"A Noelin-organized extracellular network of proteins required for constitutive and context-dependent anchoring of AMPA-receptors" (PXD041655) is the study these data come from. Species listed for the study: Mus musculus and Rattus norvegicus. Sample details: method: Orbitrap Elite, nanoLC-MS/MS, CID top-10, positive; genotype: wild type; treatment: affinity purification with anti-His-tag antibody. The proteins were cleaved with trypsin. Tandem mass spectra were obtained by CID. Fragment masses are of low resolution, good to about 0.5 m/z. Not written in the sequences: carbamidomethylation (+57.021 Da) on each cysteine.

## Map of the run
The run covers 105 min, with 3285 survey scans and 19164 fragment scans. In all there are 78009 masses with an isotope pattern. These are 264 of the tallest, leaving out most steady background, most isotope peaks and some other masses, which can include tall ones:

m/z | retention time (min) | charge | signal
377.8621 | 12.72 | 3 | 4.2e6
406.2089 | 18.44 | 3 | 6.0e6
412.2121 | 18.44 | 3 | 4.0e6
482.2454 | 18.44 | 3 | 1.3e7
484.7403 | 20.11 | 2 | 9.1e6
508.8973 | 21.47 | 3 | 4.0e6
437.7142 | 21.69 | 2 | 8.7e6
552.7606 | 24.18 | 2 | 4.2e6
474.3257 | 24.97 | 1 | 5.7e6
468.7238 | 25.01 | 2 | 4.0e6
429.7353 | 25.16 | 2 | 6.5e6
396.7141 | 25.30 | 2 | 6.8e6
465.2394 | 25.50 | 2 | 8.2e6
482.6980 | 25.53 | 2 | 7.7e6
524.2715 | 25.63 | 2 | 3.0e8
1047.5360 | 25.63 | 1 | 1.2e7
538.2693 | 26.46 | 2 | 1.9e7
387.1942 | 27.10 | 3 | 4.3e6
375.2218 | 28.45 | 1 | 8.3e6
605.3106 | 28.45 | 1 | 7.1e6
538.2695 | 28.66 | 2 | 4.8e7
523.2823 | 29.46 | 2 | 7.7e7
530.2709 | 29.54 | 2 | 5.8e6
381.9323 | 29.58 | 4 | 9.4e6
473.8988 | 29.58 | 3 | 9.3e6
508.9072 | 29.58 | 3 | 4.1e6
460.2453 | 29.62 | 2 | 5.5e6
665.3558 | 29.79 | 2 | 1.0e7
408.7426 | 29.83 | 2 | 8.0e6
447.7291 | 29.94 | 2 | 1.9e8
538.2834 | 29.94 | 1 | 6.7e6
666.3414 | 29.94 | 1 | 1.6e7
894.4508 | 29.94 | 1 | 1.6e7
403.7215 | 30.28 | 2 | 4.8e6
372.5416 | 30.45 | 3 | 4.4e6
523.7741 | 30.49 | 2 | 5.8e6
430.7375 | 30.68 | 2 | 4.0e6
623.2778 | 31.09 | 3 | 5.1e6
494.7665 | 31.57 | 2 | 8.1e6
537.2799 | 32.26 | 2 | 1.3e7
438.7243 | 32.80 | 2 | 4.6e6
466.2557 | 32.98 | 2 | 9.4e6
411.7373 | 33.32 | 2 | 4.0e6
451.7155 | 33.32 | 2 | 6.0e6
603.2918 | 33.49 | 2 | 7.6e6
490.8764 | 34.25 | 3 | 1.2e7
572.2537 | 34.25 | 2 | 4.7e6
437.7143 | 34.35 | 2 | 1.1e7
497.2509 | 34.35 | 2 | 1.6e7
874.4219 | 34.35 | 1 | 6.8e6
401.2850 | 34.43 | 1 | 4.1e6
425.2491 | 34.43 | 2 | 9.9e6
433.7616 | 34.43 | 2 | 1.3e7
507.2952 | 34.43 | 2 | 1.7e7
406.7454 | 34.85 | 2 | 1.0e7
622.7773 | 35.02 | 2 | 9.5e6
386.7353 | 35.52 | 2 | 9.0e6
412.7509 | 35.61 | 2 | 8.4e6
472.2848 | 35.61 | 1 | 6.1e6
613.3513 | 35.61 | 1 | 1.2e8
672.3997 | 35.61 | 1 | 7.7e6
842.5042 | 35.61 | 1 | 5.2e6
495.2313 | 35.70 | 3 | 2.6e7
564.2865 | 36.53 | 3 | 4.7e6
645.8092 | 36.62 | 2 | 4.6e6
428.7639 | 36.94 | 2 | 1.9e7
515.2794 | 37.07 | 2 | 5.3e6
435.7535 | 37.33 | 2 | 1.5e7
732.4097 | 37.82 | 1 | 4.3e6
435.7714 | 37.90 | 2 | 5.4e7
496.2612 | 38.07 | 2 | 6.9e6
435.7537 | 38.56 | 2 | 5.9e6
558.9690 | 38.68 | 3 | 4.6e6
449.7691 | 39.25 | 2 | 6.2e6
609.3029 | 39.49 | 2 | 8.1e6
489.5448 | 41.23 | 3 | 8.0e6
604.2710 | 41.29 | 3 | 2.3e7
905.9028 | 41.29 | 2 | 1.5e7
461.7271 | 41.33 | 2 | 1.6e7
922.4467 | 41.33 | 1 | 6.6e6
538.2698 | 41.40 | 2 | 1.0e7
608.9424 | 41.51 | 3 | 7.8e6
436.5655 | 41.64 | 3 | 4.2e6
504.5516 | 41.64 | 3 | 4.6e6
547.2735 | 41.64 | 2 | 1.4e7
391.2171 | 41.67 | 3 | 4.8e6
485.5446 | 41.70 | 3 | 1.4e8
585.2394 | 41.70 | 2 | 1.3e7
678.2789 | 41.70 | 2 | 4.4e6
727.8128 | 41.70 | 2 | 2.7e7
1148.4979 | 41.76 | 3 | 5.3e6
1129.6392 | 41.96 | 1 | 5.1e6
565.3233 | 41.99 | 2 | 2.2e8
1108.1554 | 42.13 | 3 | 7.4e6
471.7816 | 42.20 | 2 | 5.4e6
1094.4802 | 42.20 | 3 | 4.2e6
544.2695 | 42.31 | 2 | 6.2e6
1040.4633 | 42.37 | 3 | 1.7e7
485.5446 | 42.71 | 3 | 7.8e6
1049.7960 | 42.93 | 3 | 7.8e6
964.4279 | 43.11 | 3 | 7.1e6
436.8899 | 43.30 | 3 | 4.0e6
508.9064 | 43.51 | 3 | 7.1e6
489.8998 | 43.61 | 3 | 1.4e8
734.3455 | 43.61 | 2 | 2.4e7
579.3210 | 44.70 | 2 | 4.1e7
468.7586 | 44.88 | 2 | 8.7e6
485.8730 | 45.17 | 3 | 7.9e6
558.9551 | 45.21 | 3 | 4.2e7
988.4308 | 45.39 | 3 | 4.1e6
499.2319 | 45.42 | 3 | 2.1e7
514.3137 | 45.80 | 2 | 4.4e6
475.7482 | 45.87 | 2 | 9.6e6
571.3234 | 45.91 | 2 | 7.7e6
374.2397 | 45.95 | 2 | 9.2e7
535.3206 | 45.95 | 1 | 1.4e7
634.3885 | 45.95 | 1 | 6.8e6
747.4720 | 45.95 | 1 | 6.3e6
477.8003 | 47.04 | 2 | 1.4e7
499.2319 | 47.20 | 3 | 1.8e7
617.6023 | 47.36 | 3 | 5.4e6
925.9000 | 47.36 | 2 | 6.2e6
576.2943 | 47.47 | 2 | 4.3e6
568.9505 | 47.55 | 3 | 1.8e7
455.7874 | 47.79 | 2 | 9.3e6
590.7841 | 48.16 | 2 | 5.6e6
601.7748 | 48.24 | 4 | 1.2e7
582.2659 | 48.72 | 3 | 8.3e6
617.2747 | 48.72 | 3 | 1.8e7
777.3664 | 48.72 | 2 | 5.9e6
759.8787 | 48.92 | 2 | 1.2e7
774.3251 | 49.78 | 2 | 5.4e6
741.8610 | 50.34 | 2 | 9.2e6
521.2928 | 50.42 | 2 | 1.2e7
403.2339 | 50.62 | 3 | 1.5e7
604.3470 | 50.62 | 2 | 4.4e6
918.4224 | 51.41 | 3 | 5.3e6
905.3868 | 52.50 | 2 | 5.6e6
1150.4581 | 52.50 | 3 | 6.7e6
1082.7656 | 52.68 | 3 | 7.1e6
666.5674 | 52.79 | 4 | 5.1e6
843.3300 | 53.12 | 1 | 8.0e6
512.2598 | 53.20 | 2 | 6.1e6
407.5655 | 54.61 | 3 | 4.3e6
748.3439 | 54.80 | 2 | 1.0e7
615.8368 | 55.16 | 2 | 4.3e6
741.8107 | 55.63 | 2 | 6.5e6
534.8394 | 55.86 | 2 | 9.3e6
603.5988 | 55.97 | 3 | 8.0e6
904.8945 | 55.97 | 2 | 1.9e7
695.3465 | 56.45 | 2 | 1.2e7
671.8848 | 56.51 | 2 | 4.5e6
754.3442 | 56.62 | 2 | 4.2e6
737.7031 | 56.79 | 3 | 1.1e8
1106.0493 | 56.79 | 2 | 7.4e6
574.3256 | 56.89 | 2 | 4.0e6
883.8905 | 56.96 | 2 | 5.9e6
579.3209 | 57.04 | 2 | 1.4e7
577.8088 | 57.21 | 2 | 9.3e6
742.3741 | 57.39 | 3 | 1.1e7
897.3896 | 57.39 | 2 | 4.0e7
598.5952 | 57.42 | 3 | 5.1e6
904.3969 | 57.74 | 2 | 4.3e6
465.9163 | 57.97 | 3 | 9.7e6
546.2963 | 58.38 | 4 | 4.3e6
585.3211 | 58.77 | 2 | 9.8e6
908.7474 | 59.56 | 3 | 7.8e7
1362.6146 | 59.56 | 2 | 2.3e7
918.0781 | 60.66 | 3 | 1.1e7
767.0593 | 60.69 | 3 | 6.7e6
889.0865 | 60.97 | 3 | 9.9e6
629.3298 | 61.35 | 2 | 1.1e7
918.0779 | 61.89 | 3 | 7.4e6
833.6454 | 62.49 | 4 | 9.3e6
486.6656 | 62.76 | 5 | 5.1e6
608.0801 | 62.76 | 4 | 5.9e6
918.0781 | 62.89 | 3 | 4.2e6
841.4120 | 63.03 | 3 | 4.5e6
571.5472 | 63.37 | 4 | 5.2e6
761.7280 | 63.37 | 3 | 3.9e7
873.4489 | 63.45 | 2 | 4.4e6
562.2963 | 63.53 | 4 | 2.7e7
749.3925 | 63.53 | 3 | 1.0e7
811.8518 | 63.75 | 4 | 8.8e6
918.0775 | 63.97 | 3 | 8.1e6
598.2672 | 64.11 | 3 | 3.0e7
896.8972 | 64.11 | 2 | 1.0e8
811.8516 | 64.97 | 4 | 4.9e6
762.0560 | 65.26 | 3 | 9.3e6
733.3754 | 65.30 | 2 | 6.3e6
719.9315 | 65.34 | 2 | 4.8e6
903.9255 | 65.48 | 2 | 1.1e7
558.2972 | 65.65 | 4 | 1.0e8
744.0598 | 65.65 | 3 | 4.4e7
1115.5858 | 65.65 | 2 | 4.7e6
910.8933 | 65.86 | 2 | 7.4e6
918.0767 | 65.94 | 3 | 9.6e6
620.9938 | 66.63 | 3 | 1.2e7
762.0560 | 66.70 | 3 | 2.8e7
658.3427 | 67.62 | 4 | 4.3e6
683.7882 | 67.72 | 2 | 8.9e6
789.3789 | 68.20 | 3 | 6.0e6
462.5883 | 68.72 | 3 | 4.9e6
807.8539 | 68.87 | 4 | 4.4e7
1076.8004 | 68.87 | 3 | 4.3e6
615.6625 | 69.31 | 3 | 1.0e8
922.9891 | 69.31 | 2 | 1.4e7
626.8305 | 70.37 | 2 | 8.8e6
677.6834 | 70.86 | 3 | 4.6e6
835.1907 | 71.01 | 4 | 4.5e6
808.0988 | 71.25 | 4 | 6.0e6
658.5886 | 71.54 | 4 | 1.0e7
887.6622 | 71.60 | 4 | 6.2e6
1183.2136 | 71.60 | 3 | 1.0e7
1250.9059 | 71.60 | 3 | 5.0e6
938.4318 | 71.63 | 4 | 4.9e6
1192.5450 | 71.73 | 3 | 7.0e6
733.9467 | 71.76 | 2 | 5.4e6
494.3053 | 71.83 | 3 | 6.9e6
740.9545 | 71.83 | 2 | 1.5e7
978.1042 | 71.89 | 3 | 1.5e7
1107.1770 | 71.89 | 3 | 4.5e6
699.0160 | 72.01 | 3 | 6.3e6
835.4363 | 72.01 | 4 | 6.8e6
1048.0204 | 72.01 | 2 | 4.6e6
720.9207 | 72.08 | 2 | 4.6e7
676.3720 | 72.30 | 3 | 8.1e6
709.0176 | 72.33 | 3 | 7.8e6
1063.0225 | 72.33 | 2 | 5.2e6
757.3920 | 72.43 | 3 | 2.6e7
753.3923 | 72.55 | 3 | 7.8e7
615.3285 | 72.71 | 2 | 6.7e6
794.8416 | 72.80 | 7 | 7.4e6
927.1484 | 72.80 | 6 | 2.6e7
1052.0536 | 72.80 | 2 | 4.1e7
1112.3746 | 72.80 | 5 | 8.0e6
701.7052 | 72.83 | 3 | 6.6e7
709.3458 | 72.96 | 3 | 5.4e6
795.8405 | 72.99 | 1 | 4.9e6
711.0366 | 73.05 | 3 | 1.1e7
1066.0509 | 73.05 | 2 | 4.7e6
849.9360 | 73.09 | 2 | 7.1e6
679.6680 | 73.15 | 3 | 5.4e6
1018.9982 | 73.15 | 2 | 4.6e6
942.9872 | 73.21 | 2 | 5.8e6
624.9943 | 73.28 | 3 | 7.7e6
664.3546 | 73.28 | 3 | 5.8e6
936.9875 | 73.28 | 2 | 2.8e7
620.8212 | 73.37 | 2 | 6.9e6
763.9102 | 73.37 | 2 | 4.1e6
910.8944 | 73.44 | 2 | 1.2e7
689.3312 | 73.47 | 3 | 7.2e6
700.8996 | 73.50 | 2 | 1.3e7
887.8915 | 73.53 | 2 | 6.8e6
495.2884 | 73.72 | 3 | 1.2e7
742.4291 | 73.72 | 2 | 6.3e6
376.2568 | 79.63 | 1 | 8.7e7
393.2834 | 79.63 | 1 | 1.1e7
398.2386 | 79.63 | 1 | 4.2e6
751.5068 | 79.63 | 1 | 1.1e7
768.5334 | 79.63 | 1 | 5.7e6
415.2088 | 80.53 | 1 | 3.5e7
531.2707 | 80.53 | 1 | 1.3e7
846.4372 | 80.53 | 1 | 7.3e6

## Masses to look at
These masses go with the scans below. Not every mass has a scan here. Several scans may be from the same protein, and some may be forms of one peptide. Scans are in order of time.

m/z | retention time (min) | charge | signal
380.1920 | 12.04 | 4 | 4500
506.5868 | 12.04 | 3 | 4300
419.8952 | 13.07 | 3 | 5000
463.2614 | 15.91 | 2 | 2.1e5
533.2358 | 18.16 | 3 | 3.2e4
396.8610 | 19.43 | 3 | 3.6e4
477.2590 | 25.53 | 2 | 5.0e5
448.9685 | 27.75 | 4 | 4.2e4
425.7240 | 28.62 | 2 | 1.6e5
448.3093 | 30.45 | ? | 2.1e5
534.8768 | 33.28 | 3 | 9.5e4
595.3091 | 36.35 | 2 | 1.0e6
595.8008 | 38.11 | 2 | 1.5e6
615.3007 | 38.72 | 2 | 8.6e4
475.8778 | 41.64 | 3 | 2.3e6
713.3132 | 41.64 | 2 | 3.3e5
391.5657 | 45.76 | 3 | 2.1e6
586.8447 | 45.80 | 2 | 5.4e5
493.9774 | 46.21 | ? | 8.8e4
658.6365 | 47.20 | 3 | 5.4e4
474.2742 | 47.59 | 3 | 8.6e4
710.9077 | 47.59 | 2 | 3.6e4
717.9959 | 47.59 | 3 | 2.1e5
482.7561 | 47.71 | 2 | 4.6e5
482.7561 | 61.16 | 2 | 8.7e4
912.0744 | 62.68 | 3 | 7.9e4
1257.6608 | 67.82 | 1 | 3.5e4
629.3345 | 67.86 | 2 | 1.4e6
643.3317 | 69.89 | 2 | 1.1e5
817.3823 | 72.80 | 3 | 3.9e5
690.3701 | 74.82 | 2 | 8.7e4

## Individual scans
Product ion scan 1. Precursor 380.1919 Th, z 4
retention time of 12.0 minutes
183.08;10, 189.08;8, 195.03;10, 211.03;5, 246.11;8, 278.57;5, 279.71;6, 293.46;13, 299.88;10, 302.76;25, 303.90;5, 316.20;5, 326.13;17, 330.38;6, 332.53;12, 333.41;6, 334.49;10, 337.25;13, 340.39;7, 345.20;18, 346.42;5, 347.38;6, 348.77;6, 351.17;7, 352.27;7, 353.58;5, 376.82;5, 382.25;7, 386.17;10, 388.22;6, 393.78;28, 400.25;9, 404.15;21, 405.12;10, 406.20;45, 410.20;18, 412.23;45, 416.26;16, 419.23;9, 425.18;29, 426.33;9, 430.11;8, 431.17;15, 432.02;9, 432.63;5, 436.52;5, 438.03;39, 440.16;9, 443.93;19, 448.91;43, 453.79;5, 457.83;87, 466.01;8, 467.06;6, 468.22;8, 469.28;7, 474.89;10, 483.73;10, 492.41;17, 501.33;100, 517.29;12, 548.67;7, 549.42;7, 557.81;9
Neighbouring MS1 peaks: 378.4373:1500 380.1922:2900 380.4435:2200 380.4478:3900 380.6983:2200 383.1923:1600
Peptide: STSQLSQTESGHKK (confident, 99%)
Protein: Regulating synaptic membrane exocytosis protein 1 (Rims1, Q99NE5)
Peak identities:
* 412.23 = y3
* 393.78 = y7 2+
* 457.83 = y8 2+
* 501.33 = y9 2+
* 557.81 = y10 2+
* 189.08 = b2
* 404.15 = b4
* 517.29 = b5
* 386.17 = b4-H2O

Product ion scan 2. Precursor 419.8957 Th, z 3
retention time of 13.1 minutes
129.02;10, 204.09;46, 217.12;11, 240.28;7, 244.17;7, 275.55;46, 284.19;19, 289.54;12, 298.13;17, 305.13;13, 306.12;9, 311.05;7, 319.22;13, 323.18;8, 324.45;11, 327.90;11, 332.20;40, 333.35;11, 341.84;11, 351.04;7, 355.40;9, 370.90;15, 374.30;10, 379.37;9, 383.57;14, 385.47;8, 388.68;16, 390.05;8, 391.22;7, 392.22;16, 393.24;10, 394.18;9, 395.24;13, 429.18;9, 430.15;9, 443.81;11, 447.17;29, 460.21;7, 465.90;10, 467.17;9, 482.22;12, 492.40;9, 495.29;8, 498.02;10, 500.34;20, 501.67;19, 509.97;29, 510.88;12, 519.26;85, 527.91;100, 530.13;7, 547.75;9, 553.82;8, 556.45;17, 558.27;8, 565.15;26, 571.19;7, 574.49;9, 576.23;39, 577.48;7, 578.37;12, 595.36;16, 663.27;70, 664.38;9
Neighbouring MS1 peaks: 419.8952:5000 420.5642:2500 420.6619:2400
Peptide: KKAPGLSEQN(deam)GK (confident, 99%)
Protein: Regulating synaptic membrane exocytosis protein 1 (Rims1, Q99NE5)
Peak identities:
* 204.09 = y2
* 319.22 = y3
* 447.17 = y4
* 576.23 = y5
* 663.27 = y6
* 332.20 = y6 2+
* 388.68 = y7 2+
* 465.90 = y9 2+
* 482.22 = b5
* 595.36 = b6
* 298.13 = b6 2+
* 341.84 = b7 2+
* 527.91 = b10 2+
* 429.18 = y4-H2O
* 430.15 = y4-NH3
* 323.18 = y6-H2O 2+
* 240.28 = b2-NH3
* 129.02 = y1-H2O or b2 2+
* 519.26 = b10-H2O 2+ or b10-NH3 2+
* 556.45 = b11 2+ or y11-H2O 2+
* 664.38 = y6 M+1

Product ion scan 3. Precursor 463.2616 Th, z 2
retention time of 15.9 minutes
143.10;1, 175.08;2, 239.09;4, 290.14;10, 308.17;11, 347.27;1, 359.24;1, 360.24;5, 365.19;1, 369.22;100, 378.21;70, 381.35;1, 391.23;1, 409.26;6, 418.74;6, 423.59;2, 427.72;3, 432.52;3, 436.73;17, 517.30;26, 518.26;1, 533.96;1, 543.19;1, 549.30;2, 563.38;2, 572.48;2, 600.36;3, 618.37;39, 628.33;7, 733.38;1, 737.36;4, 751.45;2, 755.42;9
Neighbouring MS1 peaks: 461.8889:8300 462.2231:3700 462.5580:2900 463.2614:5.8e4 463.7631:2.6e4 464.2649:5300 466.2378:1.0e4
Peptide: AVHTGTAIR (confident, 99%)
Protein: Glutamate receptor 4 (Gria4, Q9Z2W8)
Peak identities:
* 175.08 = y1
* 359.24 = y3
* 517.30 = y5
* 618.37 = y6
* 755.42 = y7
* 378.21 = y7 2+
* 427.72 = y8 2+
* 308.17 = b3
* 409.26 = b4
* 751.45 = b8
* 600.36 = y6-H2O
* 737.36 = y7-H2O
* 369.22 = y7-H2O 2+
* 418.74 = y8-H2O 2+
* 290.14 = b3-H2O
* 391.23 = b4-H2O
* 549.30 = b6-H2O
* 518.26 = y5 M+1

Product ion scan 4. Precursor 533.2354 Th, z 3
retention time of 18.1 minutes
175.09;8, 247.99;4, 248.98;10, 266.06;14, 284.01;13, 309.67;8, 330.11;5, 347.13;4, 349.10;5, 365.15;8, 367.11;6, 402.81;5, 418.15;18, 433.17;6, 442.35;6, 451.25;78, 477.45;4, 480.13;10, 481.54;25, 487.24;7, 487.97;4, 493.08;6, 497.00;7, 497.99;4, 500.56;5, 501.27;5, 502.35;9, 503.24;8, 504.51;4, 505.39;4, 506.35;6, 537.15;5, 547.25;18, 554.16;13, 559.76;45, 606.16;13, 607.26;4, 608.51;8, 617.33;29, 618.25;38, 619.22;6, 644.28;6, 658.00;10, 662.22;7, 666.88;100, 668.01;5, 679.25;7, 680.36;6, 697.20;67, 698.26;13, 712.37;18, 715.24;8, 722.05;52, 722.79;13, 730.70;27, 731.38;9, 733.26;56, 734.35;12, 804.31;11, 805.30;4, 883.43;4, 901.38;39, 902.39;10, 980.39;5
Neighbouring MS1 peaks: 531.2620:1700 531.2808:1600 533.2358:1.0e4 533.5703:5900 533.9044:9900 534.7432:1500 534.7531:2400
Peptide: HQVN(deam)GCPADAEKDR (confident, 99%)
Protein: UPF0606 protein KIAA1549 (Kiaa1549, Q68FD9)
Peak identities:
* 175.09 = y1
* 418.15 = y3
* 547.25 = y4
* 618.25 = y5
* 309.67 = y5 2+
* 733.26 = y6
* 367.11 = y6 2+
* 804.31 = y7
* 402.81 = y7 2+
* 901.38 = y8
* 451.25 = y8 2+
* 559.76 = y10 2+
* 617.33 = y11 2+
* 666.88 = y12 2+
* 730.70 = y13 2+
* 266.06 = b2
* 365.15 = b3
* 480.13 = b4
* 537.15 = b5
* 697.20 = b6
* 433.17 = b8 2+
* 980.39 = b9
* 712.37 = b13 2+
* 715.24 = y6-H2O
* 247.99 = b2-H2O
* 248.98 = b2-NH3
* 347.13 = b3-H2O
* 679.25 = b6-H2O
* 481.54 = b9-H2O 2+ or y13-H2O 3+
* 619.22 = y5 M+1
* 698.26 = b6 M+1
* 734.35 = y6 M+1
* 805.30 = y7 M+1
* 902.39 = y8 M+1

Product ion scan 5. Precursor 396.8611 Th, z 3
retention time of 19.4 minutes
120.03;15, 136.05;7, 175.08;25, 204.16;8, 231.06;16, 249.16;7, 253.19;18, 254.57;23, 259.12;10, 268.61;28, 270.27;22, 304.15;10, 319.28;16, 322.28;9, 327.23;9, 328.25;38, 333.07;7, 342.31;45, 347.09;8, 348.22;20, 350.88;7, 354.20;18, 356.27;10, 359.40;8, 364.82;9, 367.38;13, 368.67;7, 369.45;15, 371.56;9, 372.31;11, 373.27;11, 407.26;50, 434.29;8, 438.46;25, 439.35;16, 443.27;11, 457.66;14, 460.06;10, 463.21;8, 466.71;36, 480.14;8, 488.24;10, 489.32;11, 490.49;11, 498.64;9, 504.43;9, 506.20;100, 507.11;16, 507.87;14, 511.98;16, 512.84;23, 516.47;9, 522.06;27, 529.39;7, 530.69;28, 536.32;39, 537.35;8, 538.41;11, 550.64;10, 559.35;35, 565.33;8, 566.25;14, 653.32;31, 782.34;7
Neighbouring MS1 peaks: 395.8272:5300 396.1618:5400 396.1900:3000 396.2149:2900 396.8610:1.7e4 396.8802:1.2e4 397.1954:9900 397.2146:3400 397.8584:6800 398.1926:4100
Peptide: LRHEFDSER (confident, 99%)
Protein: Rho GTPase-activating protein 33 (Arhgap33, Q80YF9)
Peak identities:
* 175.08 = y1
* 304.15 = y2
* 506.20 = y4
* 653.32 = y5
* 327.23 = y5 2+
* 782.34 = y6
* 538.41 = y8 2+
* 359.40 = y8 3+
* 270.27 = b2
* 407.26 = b3
* 204.16 = b3 2+
* 536.32 = b4
* 268.61 = b4 2+
* 342.31 = b5 2+
* 443.27 = b7 2+
* 529.39 = y8-H2O 2+
* 253.19 = b2-NH3
* 434.29 = b7-H2O 2+
* 120.03 = immonium F
* 507.11 = y4 M+1
* 537.35 = b4 M+1

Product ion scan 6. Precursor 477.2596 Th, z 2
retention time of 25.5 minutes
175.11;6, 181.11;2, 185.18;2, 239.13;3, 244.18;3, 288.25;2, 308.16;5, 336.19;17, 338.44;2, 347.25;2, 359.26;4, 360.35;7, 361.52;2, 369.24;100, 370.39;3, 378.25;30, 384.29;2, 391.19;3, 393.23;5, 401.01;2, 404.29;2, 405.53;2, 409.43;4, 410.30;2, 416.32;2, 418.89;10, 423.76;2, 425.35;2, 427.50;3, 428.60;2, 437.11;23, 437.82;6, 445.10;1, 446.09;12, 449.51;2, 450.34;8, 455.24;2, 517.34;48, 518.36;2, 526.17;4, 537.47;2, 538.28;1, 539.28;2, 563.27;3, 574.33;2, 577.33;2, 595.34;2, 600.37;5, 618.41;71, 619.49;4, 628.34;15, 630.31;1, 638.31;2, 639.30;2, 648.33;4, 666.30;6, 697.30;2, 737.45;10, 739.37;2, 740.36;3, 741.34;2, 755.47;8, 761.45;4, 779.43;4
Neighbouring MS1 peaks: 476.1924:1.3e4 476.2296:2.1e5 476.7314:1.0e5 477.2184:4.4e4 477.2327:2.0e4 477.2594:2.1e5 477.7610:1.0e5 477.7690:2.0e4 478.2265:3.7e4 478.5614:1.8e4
Against scan 3, the neutral mass is about 28.00 Da heavier. Recurring here: that scan's y1, y3, y5, y6, y7 and y7 2+. Moved by the same mass: scan 3's b3 to 336.19, b4 to 437.11, b8 to 779.43.
Peptide: (fo)-AVHTGTAIR (fairly confident, 90%)
Protein: Glutamate receptor 4 (Gria4, Q9Z2W8)
Peak identities:
* 175.11 = y1
* 359.26 = y3
* 517.34 = y5
* 618.41 = y6
* 755.47 = y7
* 378.25 = y7 2+
* 336.19 = b3
* 437.11 = b4
* 666.30 = b7
* 779.43 = b8
* 600.37 = y6-H2O
* 737.45 = y7-H2O
* 369.24 = y7-H2O 2+
* 418.89 = y8-H2O 2+
* 648.33 = b7-H2O
* 761.45 = b8-H2O
* 308.16 = a3
* 638.31 = a7
* 518.36 = y5 M+1
* 619.49 = y6 M+1

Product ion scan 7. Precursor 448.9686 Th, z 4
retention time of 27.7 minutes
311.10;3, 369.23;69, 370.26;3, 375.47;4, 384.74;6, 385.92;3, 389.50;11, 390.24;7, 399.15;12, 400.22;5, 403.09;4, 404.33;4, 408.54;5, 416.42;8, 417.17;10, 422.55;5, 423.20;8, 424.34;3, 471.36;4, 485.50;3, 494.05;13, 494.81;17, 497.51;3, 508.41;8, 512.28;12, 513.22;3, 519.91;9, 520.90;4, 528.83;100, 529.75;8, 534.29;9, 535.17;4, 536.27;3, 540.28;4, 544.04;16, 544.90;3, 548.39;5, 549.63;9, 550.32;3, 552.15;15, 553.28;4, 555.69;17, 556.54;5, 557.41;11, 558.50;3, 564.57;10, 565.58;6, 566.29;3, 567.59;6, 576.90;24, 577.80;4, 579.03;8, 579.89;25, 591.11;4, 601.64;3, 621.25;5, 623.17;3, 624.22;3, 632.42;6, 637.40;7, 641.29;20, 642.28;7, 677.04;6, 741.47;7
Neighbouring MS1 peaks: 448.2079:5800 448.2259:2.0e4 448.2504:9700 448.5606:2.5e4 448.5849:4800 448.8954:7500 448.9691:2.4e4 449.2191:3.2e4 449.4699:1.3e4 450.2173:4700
Peptide: RQNLEHYN(deam)GKEFEK (confident, 98%)
Protein: Sickle tail protein (Skt, A2AQ25)
Peak identities:
* 423.20 = y3
* 552.15 = y4
* 369.23 = y6 2+
* 508.41 = y8 2+
* 576.90 = y9 2+
* 399.15 = b3
* 512.28 = b4
* 528.83 = b8 2+
* 557.41 = b9 2+
* 519.91 = b8-H2O 2+
* 641.29 = b5 or y10 2+
* 424.34 = y3 M+1
* 513.22 = b4 M+1
* 553.28 = y4 M+1

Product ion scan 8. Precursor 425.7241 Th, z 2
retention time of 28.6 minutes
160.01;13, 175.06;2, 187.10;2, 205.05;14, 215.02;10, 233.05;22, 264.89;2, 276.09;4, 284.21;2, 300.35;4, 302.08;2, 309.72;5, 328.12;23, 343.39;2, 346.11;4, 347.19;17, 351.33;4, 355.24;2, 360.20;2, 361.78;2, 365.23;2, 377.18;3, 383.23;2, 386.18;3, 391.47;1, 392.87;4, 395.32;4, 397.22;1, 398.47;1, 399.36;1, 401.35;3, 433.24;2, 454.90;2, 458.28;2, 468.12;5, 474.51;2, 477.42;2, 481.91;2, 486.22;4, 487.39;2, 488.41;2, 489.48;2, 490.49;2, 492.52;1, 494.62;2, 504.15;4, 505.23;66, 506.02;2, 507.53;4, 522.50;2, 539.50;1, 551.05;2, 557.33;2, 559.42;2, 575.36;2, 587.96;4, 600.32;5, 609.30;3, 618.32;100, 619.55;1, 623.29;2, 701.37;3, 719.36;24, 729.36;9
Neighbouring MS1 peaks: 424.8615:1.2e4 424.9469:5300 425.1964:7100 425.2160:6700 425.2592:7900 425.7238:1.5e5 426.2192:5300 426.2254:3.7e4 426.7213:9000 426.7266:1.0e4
Peptide: MTLSAATR (confident, 99%)
Protein: Isoform 3 of Glutamate receptor 2 (Gria2, P23819-3)
Peak identities:
* 175.06 = y1
* 276.09 = y2
* 347.19 = y3
* 505.23 = y5
* 618.32 = y6
* 309.72 = y6 2+
* 719.36 = y7
* 233.05 = b2
* 346.11 = b3
* 433.24 = b4
* 504.15 = b5
* 600.32 = y6-H2O
* 701.37 = y7-H2O
* 215.02 = b2-H2O
* 328.12 = b3-H2O
* 486.22 = b5-H2O
* 205.05 = a2

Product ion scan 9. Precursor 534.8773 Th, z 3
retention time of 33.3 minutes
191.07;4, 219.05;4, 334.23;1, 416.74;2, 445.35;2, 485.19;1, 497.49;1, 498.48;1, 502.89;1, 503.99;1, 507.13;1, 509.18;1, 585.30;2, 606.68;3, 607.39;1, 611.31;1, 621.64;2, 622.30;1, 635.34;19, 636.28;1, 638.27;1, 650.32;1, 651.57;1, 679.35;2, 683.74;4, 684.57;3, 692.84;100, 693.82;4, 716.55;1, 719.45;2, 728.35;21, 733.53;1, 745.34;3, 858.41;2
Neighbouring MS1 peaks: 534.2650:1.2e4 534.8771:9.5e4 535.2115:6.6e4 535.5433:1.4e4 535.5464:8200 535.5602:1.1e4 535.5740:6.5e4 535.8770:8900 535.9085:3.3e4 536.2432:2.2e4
Peptide: FADGCGHLCSYCR (confident, 99%)
Protein: Regulating synaptic membrane exocytosis protein 1 (Rims1, Q99NE5)
Peak identities:
* 585.30 = y4
* 606.68 = y9 2+
* 635.34 = y10 2+
* 692.84 = y11 2+
* 219.05 = b2
* 683.74 = y11-H2O 2+
* 191.07 = a2
* 728.35 = y12 2+ or y5-NH3

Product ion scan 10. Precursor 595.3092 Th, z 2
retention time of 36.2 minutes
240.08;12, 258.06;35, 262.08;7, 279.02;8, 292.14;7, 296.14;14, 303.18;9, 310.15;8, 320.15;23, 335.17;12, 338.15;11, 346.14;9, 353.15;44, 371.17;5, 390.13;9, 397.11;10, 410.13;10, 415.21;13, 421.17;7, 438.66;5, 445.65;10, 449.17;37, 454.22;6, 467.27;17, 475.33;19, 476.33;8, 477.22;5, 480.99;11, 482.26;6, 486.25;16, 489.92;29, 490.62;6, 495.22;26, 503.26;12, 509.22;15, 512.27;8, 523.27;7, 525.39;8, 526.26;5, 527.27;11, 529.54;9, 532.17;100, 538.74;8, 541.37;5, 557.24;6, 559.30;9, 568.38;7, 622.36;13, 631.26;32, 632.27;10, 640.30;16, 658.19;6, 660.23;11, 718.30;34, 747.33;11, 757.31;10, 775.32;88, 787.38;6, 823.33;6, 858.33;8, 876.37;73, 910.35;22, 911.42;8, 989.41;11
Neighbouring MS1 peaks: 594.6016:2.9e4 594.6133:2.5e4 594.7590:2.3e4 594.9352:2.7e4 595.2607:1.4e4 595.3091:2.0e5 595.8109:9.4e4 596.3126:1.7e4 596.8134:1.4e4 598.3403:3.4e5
Peptide: LSITGSVGENGR (confident, 99%)
Protein: Glutamate receptor 4 (Gria4, Q9Z2W8)
Peak identities:
* 346.14 = y3
* 475.33 = y4
* 532.17 = y5
* 631.26 = y6
* 718.30 = y7
* 775.32 = y8
* 876.37 = y9
* 438.66 = y9 2+
* 989.41 = y10
* 495.22 = y10 2+
* 538.74 = y11 2+
* 415.21 = b4
* 559.30 = b6
* 658.19 = b7
* 757.31 = y8-H2O
* 858.33 = y9-H2O
* 296.14 = b3-H2O
* 397.11 = b4-H2O
* 454.22 = b5-H2O
* 541.37 = b6-H2O
* 640.30 = b7-H2O
* 476.33 = y4 M+1
* 632.27 = y6 M+1

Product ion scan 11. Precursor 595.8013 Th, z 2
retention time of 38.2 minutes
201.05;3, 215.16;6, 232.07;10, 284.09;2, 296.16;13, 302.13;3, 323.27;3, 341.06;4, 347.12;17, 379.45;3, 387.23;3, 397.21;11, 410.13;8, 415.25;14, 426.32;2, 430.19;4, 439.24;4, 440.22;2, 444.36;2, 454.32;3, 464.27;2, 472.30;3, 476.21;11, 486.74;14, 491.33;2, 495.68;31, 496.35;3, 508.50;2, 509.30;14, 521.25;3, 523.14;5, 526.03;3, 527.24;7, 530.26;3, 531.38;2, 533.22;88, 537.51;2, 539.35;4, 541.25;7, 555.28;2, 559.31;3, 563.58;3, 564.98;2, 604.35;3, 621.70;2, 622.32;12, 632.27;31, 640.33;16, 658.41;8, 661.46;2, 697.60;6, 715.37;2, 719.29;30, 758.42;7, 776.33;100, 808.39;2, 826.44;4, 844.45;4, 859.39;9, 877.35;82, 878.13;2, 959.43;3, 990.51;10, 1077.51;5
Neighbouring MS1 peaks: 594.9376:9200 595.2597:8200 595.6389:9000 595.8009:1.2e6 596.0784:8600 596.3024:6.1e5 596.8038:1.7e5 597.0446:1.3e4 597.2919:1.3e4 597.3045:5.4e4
Against scan 10, this peptide measures about 0.98 Da heavier. The peaks in common include scan 10's b4, b6, b7 and y10 2+.
Peptide: LSITGSVGEN(deam)GR (confident, 99%)
Protein: Glutamate receptor 4 (Gria4, Q9Z2W8)
Peak identities:
* 232.07 = y2
* 347.12 = y3
* 476.21 = y4
* 533.22 = y5
* 632.27 = y6
* 719.29 = y7
* 776.33 = y8
* 877.35 = y9
* 439.24 = y9 2+
* 990.51 = y10
* 495.68 = y10 2+
* 1077.51 = y11
* 539.35 = y11 2+
* 201.05 = b2
* 415.25 = b4
* 472.30 = b5
* 559.31 = b6
* 658.41 = b7
* 715.37 = b8
* 844.45 = b9
* 959.43 = b10
* 215.16 = y2-NH3
* 758.42 = y8-H2O
* 859.39 = y9-H2O
* 486.74 = y10-H2O 2+
* 296.16 = b3-H2O
* 397.21 = b4-H2O
* 454.32 = b5-H2O
* 541.25 = b6-H2O
* 640.33 = b7-H2O
* 826.44 = b9-H2O
* 387.23 = a4

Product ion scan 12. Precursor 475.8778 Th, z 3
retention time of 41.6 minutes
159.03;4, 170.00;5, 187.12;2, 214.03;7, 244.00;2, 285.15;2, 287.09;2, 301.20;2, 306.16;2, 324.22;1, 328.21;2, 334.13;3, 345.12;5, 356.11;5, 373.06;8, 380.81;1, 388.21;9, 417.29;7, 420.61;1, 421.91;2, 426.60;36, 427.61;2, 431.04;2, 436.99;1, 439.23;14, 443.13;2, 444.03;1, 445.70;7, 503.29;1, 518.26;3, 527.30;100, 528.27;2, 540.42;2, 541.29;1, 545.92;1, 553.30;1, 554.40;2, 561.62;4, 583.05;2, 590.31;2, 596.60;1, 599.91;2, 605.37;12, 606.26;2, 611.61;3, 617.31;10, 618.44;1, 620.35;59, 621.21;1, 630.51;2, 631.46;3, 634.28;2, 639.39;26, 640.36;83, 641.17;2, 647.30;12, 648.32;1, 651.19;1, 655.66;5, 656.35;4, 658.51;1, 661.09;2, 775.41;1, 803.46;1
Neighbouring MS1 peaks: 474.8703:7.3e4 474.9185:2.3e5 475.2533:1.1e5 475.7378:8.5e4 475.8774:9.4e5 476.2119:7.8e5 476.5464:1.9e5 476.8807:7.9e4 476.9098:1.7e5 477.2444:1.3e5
Peptide: WWYDKGECGPK (confident, 99%)
Protein: Glutamate receptor 4 (Gria4, Q9Z2W8)
Peak identities:
* 647.30 = y6
* 388.21 = y7 2+
* 445.70 = y8 2+
* 527.30 = y9 2+
* 620.35 = y10 2+
* 373.06 = b2
* 640.36 = b10 2+
* 345.12 = a2
* 648.32 = y6 M+1

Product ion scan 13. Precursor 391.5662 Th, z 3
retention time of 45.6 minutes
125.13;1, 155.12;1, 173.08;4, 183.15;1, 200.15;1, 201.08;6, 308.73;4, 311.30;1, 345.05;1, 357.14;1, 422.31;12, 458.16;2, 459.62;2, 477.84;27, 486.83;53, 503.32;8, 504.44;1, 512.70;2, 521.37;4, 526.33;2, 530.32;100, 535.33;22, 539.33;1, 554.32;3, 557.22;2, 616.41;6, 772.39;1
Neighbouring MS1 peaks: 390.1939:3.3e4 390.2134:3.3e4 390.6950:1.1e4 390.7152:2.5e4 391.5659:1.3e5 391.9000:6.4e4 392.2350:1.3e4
Peptide: LSEAGVLDKLK (confident, 99%)
Protein: Glutamate receptor 4 (Gria4, Q9Z2W8)
Peak identities:
* 503.32 = y4
* 616.41 = y5
* 308.73 = y5 2+
* 422.31 = y8 2+
* 486.83 = y9 2+
* 530.32 = y10 2+
* 201.08 = b2
* 458.16 = b5
* 557.22 = b6
* 477.84 = y9-H2O 2+
* 521.37 = y10-H2O 2+
* 173.08 = a2
* 504.44 = y4 M+1

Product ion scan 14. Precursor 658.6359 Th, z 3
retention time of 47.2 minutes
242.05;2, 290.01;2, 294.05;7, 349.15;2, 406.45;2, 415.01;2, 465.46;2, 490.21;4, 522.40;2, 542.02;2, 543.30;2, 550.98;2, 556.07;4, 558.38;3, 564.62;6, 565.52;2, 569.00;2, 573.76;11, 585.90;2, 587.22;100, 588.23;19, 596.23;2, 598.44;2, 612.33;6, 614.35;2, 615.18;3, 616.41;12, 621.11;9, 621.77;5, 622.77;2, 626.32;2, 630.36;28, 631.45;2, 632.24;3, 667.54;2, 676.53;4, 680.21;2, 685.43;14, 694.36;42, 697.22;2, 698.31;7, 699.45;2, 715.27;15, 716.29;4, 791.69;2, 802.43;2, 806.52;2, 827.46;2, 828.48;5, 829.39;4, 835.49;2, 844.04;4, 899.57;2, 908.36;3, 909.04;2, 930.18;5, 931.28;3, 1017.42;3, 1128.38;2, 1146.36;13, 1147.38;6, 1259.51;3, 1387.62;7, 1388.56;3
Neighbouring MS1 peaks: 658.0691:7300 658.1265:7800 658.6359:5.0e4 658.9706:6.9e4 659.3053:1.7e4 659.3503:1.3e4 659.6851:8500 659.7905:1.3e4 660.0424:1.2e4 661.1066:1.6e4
Peptide: SAECLHMTSELQPSLDR (confident, 99%)
Protein: Regulating synaptic membrane exocytosis protein 1 (Rims1, Q99NE5)
Peak identities:
* 490.21 = y4
* 587.22 = y5
* 715.27 = y6
* 828.48 = y7
* 844.04 = y14 2+
* 908.36 = y15 2+
* 930.18 = b8
* 1017.42 = b9
* 1146.36 = b10
* 1259.51 = b11
* 630.36 = b11 2+
* 1387.62 = b12
* 694.36 = b12 2+
* 543.30 = b5-H2O
* 680.21 = b6-H2O
* 621.11 = b11-H2O 2+
* 685.43 = b12-H2O 2+
* 573.76 = b10 2+ or y10 2+
* 588.23 = y5 M+1
* 716.29 = y6 M+1
* 931.28 = b8 M+1
* 1147.38 = b10 M+1
* 1388.56 = b12 M+1

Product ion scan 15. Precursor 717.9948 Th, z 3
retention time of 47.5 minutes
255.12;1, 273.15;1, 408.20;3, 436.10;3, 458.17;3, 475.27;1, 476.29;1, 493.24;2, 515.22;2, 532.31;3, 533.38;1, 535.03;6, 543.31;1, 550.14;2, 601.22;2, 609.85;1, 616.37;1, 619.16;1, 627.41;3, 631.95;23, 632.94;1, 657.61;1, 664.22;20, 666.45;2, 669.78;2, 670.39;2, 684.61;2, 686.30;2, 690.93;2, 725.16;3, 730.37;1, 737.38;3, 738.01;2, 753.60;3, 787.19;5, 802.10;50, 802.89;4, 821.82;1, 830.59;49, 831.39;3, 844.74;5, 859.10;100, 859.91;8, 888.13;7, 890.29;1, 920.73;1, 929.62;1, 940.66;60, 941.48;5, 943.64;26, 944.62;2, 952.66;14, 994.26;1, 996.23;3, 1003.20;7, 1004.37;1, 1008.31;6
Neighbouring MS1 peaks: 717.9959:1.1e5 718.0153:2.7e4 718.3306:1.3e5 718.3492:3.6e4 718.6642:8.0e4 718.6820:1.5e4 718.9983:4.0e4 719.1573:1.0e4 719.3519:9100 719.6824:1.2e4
Peptide: GSQYGGPGWPVYGEEEAGRR (fairly confident, 90%)
Protein: UPF0606 protein KIAA1549 (Kiaa1549, Q68FD9)
Peak identities:
* 631.95 = y11 2+
* 725.16 = y12 2+
* 753.60 = y13 2+
* 802.10 = y14 2+
* 830.59 = y15 2+
* 859.10 = y16 2+
* 940.66 = y17 2+
* 436.10 = b4
* 493.24 = b5
* 550.14 = b6
* 664.22 = y18-H2O 3+
* 532.31 = b6-H2O
* 686.30 = b8-H2O
* 408.20 = a4

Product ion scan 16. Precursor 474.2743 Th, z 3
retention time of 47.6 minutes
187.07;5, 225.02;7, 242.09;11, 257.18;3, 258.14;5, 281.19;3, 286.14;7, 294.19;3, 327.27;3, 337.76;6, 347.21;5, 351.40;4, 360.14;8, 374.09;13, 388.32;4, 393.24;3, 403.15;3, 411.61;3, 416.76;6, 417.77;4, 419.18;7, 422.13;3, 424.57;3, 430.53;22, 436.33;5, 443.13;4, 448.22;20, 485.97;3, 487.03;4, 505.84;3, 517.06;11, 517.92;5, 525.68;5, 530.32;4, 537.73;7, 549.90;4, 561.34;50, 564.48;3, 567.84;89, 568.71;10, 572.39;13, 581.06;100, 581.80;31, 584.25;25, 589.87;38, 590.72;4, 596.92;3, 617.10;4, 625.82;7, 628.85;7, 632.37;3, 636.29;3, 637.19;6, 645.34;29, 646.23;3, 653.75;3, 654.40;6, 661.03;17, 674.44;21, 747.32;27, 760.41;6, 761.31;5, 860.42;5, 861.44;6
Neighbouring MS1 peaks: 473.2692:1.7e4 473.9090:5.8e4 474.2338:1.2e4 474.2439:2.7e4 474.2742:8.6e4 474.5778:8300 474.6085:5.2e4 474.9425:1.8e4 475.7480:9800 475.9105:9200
Peptide: RAVQEYIITSIK (confident, 99%)
Protein: UPF0606 protein KIAA1549 (Kiaa1549, Q68FD9)
Peak identities:
* 347.21 = y3
* 448.22 = y4
* 561.34 = y5
* 674.44 = y6
* 337.76 = y6 2+
* 419.18 = y7 2+
* 327.27 = b3
* 584.25 = b5
* 747.32 = b6
* 374.09 = b6 2+
* 860.42 = b7
* 430.53 = b7 2+
* 537.73 = b9 2+
* 581.06 = b10 2+
* 242.09 = y2-H2O
* 572.39 = b10-H2O 2+

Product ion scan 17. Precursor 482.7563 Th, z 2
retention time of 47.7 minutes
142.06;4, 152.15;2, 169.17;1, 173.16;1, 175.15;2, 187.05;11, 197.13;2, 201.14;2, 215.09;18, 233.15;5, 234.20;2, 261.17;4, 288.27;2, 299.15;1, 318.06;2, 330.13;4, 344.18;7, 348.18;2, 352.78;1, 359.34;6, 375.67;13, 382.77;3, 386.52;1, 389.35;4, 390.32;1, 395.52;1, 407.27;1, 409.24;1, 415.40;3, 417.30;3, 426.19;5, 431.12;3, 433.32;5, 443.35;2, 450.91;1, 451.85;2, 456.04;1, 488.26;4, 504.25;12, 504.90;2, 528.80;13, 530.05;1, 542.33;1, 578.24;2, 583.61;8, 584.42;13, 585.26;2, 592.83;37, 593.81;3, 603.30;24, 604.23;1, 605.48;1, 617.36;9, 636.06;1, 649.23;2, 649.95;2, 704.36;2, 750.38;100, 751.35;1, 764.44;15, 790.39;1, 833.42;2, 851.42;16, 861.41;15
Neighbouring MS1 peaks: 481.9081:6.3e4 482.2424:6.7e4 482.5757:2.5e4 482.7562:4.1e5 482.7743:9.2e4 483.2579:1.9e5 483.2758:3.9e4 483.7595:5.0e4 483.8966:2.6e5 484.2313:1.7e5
Peptide: LTFS(fo)EAIR (fairly confident, 90%)
Protein: Glutamate receptor 4 (Gria4, Q9Z2W8)
Peak identities:
* 288.27 = y2
* 359.34 = y3
* 488.26 = y4
* 603.30 = y5
* 750.38 = y6
* 375.67 = y6 2+
* 851.42 = y7
* 426.19 = y7 2+
* 215.09 = b2
* 833.42 = y7-H2O
* 197.13 = b2-H2O
* 344.18 = b3-H2O
* 187.05 = a2
* 604.23 = y5 M+1
* 751.35 = y6 M+1

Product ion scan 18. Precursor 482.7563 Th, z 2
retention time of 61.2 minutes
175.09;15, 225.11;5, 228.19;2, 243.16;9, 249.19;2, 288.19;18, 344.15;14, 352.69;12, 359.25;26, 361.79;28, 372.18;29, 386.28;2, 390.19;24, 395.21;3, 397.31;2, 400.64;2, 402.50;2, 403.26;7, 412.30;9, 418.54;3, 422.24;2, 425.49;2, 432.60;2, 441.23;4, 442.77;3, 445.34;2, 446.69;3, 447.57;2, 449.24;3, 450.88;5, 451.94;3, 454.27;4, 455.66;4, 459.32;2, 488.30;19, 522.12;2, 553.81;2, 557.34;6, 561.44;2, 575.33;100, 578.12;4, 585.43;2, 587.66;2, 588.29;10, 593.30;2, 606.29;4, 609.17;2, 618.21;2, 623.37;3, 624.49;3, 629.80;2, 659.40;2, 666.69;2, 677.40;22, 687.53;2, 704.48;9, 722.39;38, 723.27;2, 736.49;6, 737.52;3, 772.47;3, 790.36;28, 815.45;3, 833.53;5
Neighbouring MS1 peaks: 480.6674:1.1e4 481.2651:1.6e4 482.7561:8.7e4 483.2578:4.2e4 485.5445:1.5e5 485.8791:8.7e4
The same precursor as scan 17, but 14 min later. A modification may sit on another residue here, which would move the fragments between the two sites. Shared peaks include scan 17's y2, y3 and y4.
Peptide: (fo)-LTFSEAIR (leaning, 80%); alternatively LT(fo)FSEAIR (doubtful, 5%)
Protein: Glutamate receptor 4 (Gria4, Q9Z2W8)
Peak identities under the best match:
* 175.09 = y1
* 288.19 = y2
* 359.25 = y3
* 488.30 = y4
* 575.33 = y5
* 722.39 = y6
* 361.79 = y6 2+
* 412.30 = y7 2+
* 243.16 = b2
* 390.19 = b3
* 606.29 = b5
* 677.40 = b6
* 790.36 = b7
* 557.34 = y5-H2O
* 704.48 = y6-H2O
* 352.69 = y6-H2O 2+
* 225.11 = b2-H2O
* 372.18 = b3-H2O
* 459.32 = b4-H2O
* 588.29 = b5-H2O
* 659.40 = b6-H2O
* 772.47 = b7-H2O
* 449.24 = a4
* 723.27 = y6 M+1

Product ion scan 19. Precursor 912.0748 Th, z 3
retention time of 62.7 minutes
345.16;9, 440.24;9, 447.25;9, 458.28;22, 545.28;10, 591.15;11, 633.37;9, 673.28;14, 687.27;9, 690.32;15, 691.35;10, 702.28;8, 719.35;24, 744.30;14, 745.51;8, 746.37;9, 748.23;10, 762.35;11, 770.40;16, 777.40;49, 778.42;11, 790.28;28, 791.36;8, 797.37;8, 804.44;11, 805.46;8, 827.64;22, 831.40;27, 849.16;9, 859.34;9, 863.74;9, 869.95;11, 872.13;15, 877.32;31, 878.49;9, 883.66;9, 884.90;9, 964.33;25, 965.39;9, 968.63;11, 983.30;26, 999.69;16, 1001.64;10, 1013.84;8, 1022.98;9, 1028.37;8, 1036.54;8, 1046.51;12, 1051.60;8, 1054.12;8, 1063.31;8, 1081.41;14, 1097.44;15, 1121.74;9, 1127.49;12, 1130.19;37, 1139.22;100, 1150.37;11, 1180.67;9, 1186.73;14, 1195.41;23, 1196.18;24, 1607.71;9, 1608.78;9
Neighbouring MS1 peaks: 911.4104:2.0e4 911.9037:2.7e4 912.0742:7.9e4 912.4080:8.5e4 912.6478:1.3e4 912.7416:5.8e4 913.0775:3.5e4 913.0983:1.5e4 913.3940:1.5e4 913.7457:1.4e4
Peptide: not identified

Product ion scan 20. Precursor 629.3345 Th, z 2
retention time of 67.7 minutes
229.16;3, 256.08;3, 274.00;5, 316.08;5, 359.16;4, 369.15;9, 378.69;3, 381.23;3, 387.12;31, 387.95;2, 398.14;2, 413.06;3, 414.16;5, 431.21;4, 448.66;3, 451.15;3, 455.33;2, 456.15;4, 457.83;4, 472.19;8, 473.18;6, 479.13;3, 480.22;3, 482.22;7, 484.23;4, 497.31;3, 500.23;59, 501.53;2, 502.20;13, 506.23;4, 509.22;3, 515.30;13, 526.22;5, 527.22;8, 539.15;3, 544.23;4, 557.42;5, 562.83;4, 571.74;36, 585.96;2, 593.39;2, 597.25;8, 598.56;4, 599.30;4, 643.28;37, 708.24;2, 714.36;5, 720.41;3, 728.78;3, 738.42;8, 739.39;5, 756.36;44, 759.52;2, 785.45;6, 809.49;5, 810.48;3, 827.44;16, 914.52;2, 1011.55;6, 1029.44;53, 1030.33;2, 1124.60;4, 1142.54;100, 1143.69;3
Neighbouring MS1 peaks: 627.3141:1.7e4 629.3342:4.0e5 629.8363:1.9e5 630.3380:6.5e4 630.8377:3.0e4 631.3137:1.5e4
Peptide: QSSGLAVIASDLP (confident, 99%)
Protein: Glutamate receptor 4 (Gria4, Q9Z2W8)
Peak identities:
* 229.16 = y2
* 431.21 = y4
* 502.20 = y5
* 714.36 = y7
* 785.45 = y8
* 544.23 = b6
* 643.28 = b7
* 756.36 = b8
* 827.44 = b9
* 914.52 = b10
* 1029.44 = b11
* 1142.54 = b12
* 413.06 = y4-H2O
* 484.23 = y5-H2O
* 597.25 = y6-H2O
* 456.15 = b5-NH3
* 526.22 = b6-H2O
* 527.22 = b6-NH3
* 738.42 = b8-H2O
* 809.49 = b9-H2O
* 1011.55 = b11-H2O
* 1124.60 = b12-H2O
* 1030.33 = b11 M+1
* 1143.69 = b12 M+1

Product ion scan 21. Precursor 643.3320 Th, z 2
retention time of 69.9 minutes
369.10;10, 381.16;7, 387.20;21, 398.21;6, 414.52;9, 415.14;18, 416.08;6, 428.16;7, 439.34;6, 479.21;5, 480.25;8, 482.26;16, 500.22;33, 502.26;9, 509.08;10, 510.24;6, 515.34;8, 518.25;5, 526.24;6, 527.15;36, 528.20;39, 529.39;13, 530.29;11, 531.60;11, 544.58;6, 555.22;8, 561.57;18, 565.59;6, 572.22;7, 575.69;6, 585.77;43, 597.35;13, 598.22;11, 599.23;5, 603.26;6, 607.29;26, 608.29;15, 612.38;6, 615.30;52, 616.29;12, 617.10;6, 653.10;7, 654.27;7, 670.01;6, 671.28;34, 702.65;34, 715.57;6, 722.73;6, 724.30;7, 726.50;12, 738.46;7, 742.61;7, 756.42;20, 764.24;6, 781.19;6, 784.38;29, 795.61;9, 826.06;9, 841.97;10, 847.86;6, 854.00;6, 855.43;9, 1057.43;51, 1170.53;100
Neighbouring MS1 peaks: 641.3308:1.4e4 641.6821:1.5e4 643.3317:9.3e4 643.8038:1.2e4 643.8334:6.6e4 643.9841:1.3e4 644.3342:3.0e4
Relative to scan 20, this peptide measures about 27.99 Da heavier. Recurring here: scan 20's y5. Moved by the same mass: that scan's b6 to 572.22, b7 to 671.28, b8 to 784.38, b9 to 855.43, b11 to 1057.43.
Peptide: (fo)-QSSGLAVIASDLP (tentative, 60%); alternatively QSS(fo)GLAVIASDLP (doubtful, 10%); alternatively QS(fo)SGLAVIASDLP (doubtful, 10%); alternatively something unlisted (doubtful, 20%)
Protein: Glutamate receptor 4 (Gria4, Q9Z2W8)
Peak identities under the best match:
* 502.26 = y5
* 615.30 = y6
* 572.22 = b6
* 671.28 = b7
* 784.38 = b8
* 855.43 = b9
* 1057.43 = b11
* 1170.53 = b12
* 597.35 = y6-H2O
* 555.22 = b6-NH3
* 756.42 = a8
* 616.29 = y6 M+1

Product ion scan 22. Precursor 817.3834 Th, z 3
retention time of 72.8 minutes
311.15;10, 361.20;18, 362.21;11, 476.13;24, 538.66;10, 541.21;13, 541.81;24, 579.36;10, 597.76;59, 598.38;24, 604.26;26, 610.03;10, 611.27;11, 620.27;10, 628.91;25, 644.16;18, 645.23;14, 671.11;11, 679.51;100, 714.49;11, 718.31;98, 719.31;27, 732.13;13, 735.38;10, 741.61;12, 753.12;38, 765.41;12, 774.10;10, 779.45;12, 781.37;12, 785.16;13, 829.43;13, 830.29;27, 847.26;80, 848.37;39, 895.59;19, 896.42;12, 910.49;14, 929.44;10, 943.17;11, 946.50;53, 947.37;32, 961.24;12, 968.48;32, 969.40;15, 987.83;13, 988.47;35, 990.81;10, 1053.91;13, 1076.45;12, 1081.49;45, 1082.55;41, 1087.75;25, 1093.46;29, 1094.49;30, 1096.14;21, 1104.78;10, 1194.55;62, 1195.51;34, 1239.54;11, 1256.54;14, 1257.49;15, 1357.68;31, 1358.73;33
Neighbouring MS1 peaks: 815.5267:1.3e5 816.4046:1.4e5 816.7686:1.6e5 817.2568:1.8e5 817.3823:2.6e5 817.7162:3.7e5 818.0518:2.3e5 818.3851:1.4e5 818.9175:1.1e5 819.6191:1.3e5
Peptide: LEGDDNPVQLIYFVENQDGER (confident, 99%)
Protein: UPF0606 protein KIAA1549 (Kiaa1549, Q68FD9)
Peak identities:
* 361.20 = y3
* 476.13 = y4
* 604.26 = y5
* 718.31 = y6
* 847.26 = y7
* 946.50 = y8
* 1093.46 = y9
* 1256.54 = y10
* 628.91 = y10 2+
* 961.24 = y16 2+
* 1104.78 = y19 2+
* 644.16 = b6
* 968.48 = b9
* 1081.49 = b10
* 541.21 = b10 2+
* 1194.55 = b11
* 597.76 = b11 2+
* 1357.68 = b12
* 679.51 = b12 2+
* 753.12 = b13 2+
* 988.47 = b17 2+
* 830.29 = y7-NH3
* 1239.54 = y10-NH3
* 1076.45 = y9-NH3 or y18 2+
* 719.31 = y6 M+1
* 848.37 = y7 M+1
* 947.37 = y8 M+1
* 969.40 = b9 M+1
* 1195.51 = b11 M+1

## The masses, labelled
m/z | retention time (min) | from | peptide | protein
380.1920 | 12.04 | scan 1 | STSQLSQTESGHKK | Rims1
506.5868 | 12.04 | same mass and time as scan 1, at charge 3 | STSQLSQTESGHKK | Rims1
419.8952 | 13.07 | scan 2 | KKAPGLSEQN(deam)GK | Rims1
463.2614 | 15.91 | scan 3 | AVHTGTAIR | Gria4
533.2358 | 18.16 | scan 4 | HQVN(deam)GCPADAEKDR | Kiaa1549
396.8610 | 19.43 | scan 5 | LRHEFDSER | Arhgap33
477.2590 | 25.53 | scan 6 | (fo)-AVHTGTAIR | Gria4
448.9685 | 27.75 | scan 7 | RQNLEHYN(deam)GKEFEK | Skt
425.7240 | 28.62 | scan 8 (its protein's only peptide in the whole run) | MTLSAATR | Gria2 (rests on one peptide)
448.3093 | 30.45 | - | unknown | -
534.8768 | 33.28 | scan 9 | FADGCGHLCSYCR | Rims1
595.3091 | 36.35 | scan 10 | LSITGSVGENGR | Gria4
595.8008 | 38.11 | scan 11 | LSITGSVGEN(deam)GR | Gria4
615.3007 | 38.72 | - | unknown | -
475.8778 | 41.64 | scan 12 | WWYDKGECGPK | Gria4
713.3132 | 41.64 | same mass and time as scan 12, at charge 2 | WWYDKGECGPK | Gria4
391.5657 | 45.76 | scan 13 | LSEAGVLDKLK | Gria4
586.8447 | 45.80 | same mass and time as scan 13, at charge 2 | LSEAGVLDKLK | Gria4
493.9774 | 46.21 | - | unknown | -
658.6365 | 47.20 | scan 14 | SAECLHMTSELQPSLDR | Rims1
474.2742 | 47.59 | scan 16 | RAVQEYIITSIK | Kiaa1549
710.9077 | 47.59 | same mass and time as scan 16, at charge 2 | RAVQEYIITSIK | Kiaa1549
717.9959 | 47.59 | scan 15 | GSQYGGPGWPVYGEEEAGRR | Kiaa1549
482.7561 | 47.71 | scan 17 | LTFS(fo)EAIR | Gria4
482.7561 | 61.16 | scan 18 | (fo)-LTFSEAIR (site uncertain) | Gria4
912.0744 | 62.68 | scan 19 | unknown | -
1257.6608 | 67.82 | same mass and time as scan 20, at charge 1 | QSSGLAVIASDLP | Gria4
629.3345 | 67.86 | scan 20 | QSSGLAVIASDLP | Gria4
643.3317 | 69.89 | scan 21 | (fo)-QSSGLAVIASDLP (site uncertain) | Gria4
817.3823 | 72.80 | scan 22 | LEGDDNPVQLIYFVENQDGER | Kiaa1549
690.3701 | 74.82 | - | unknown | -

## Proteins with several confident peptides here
- Scans 1, 2, 9 and 14: 4 peptides of Regulating synaptic membrane exocytosis protein 1 (Rims1, Q99NE5). These scans cover residues 147-159, 294-305, 866-882 and 1219-1232 of its 1463 residues.
- Scans 3, 6, 10, 11, 12, 13, 17, 18, 20 and 21: 6 peptides of Glutamate receptor 4 (Gria4, Q9Z2W8). These scans cover residues 775-785, 788-798, 849-856, 861-872 and 881-902 of its 902 residues.
- Scans 4, 15, 16 and 22: 4 peptides of UPF0606 protein KIAA1549 (Kiaa1549, Q68FD9). These scans cover residues 954-965, 1219-1239, 1594-1607 and 1835-1854 of its 1940 residues.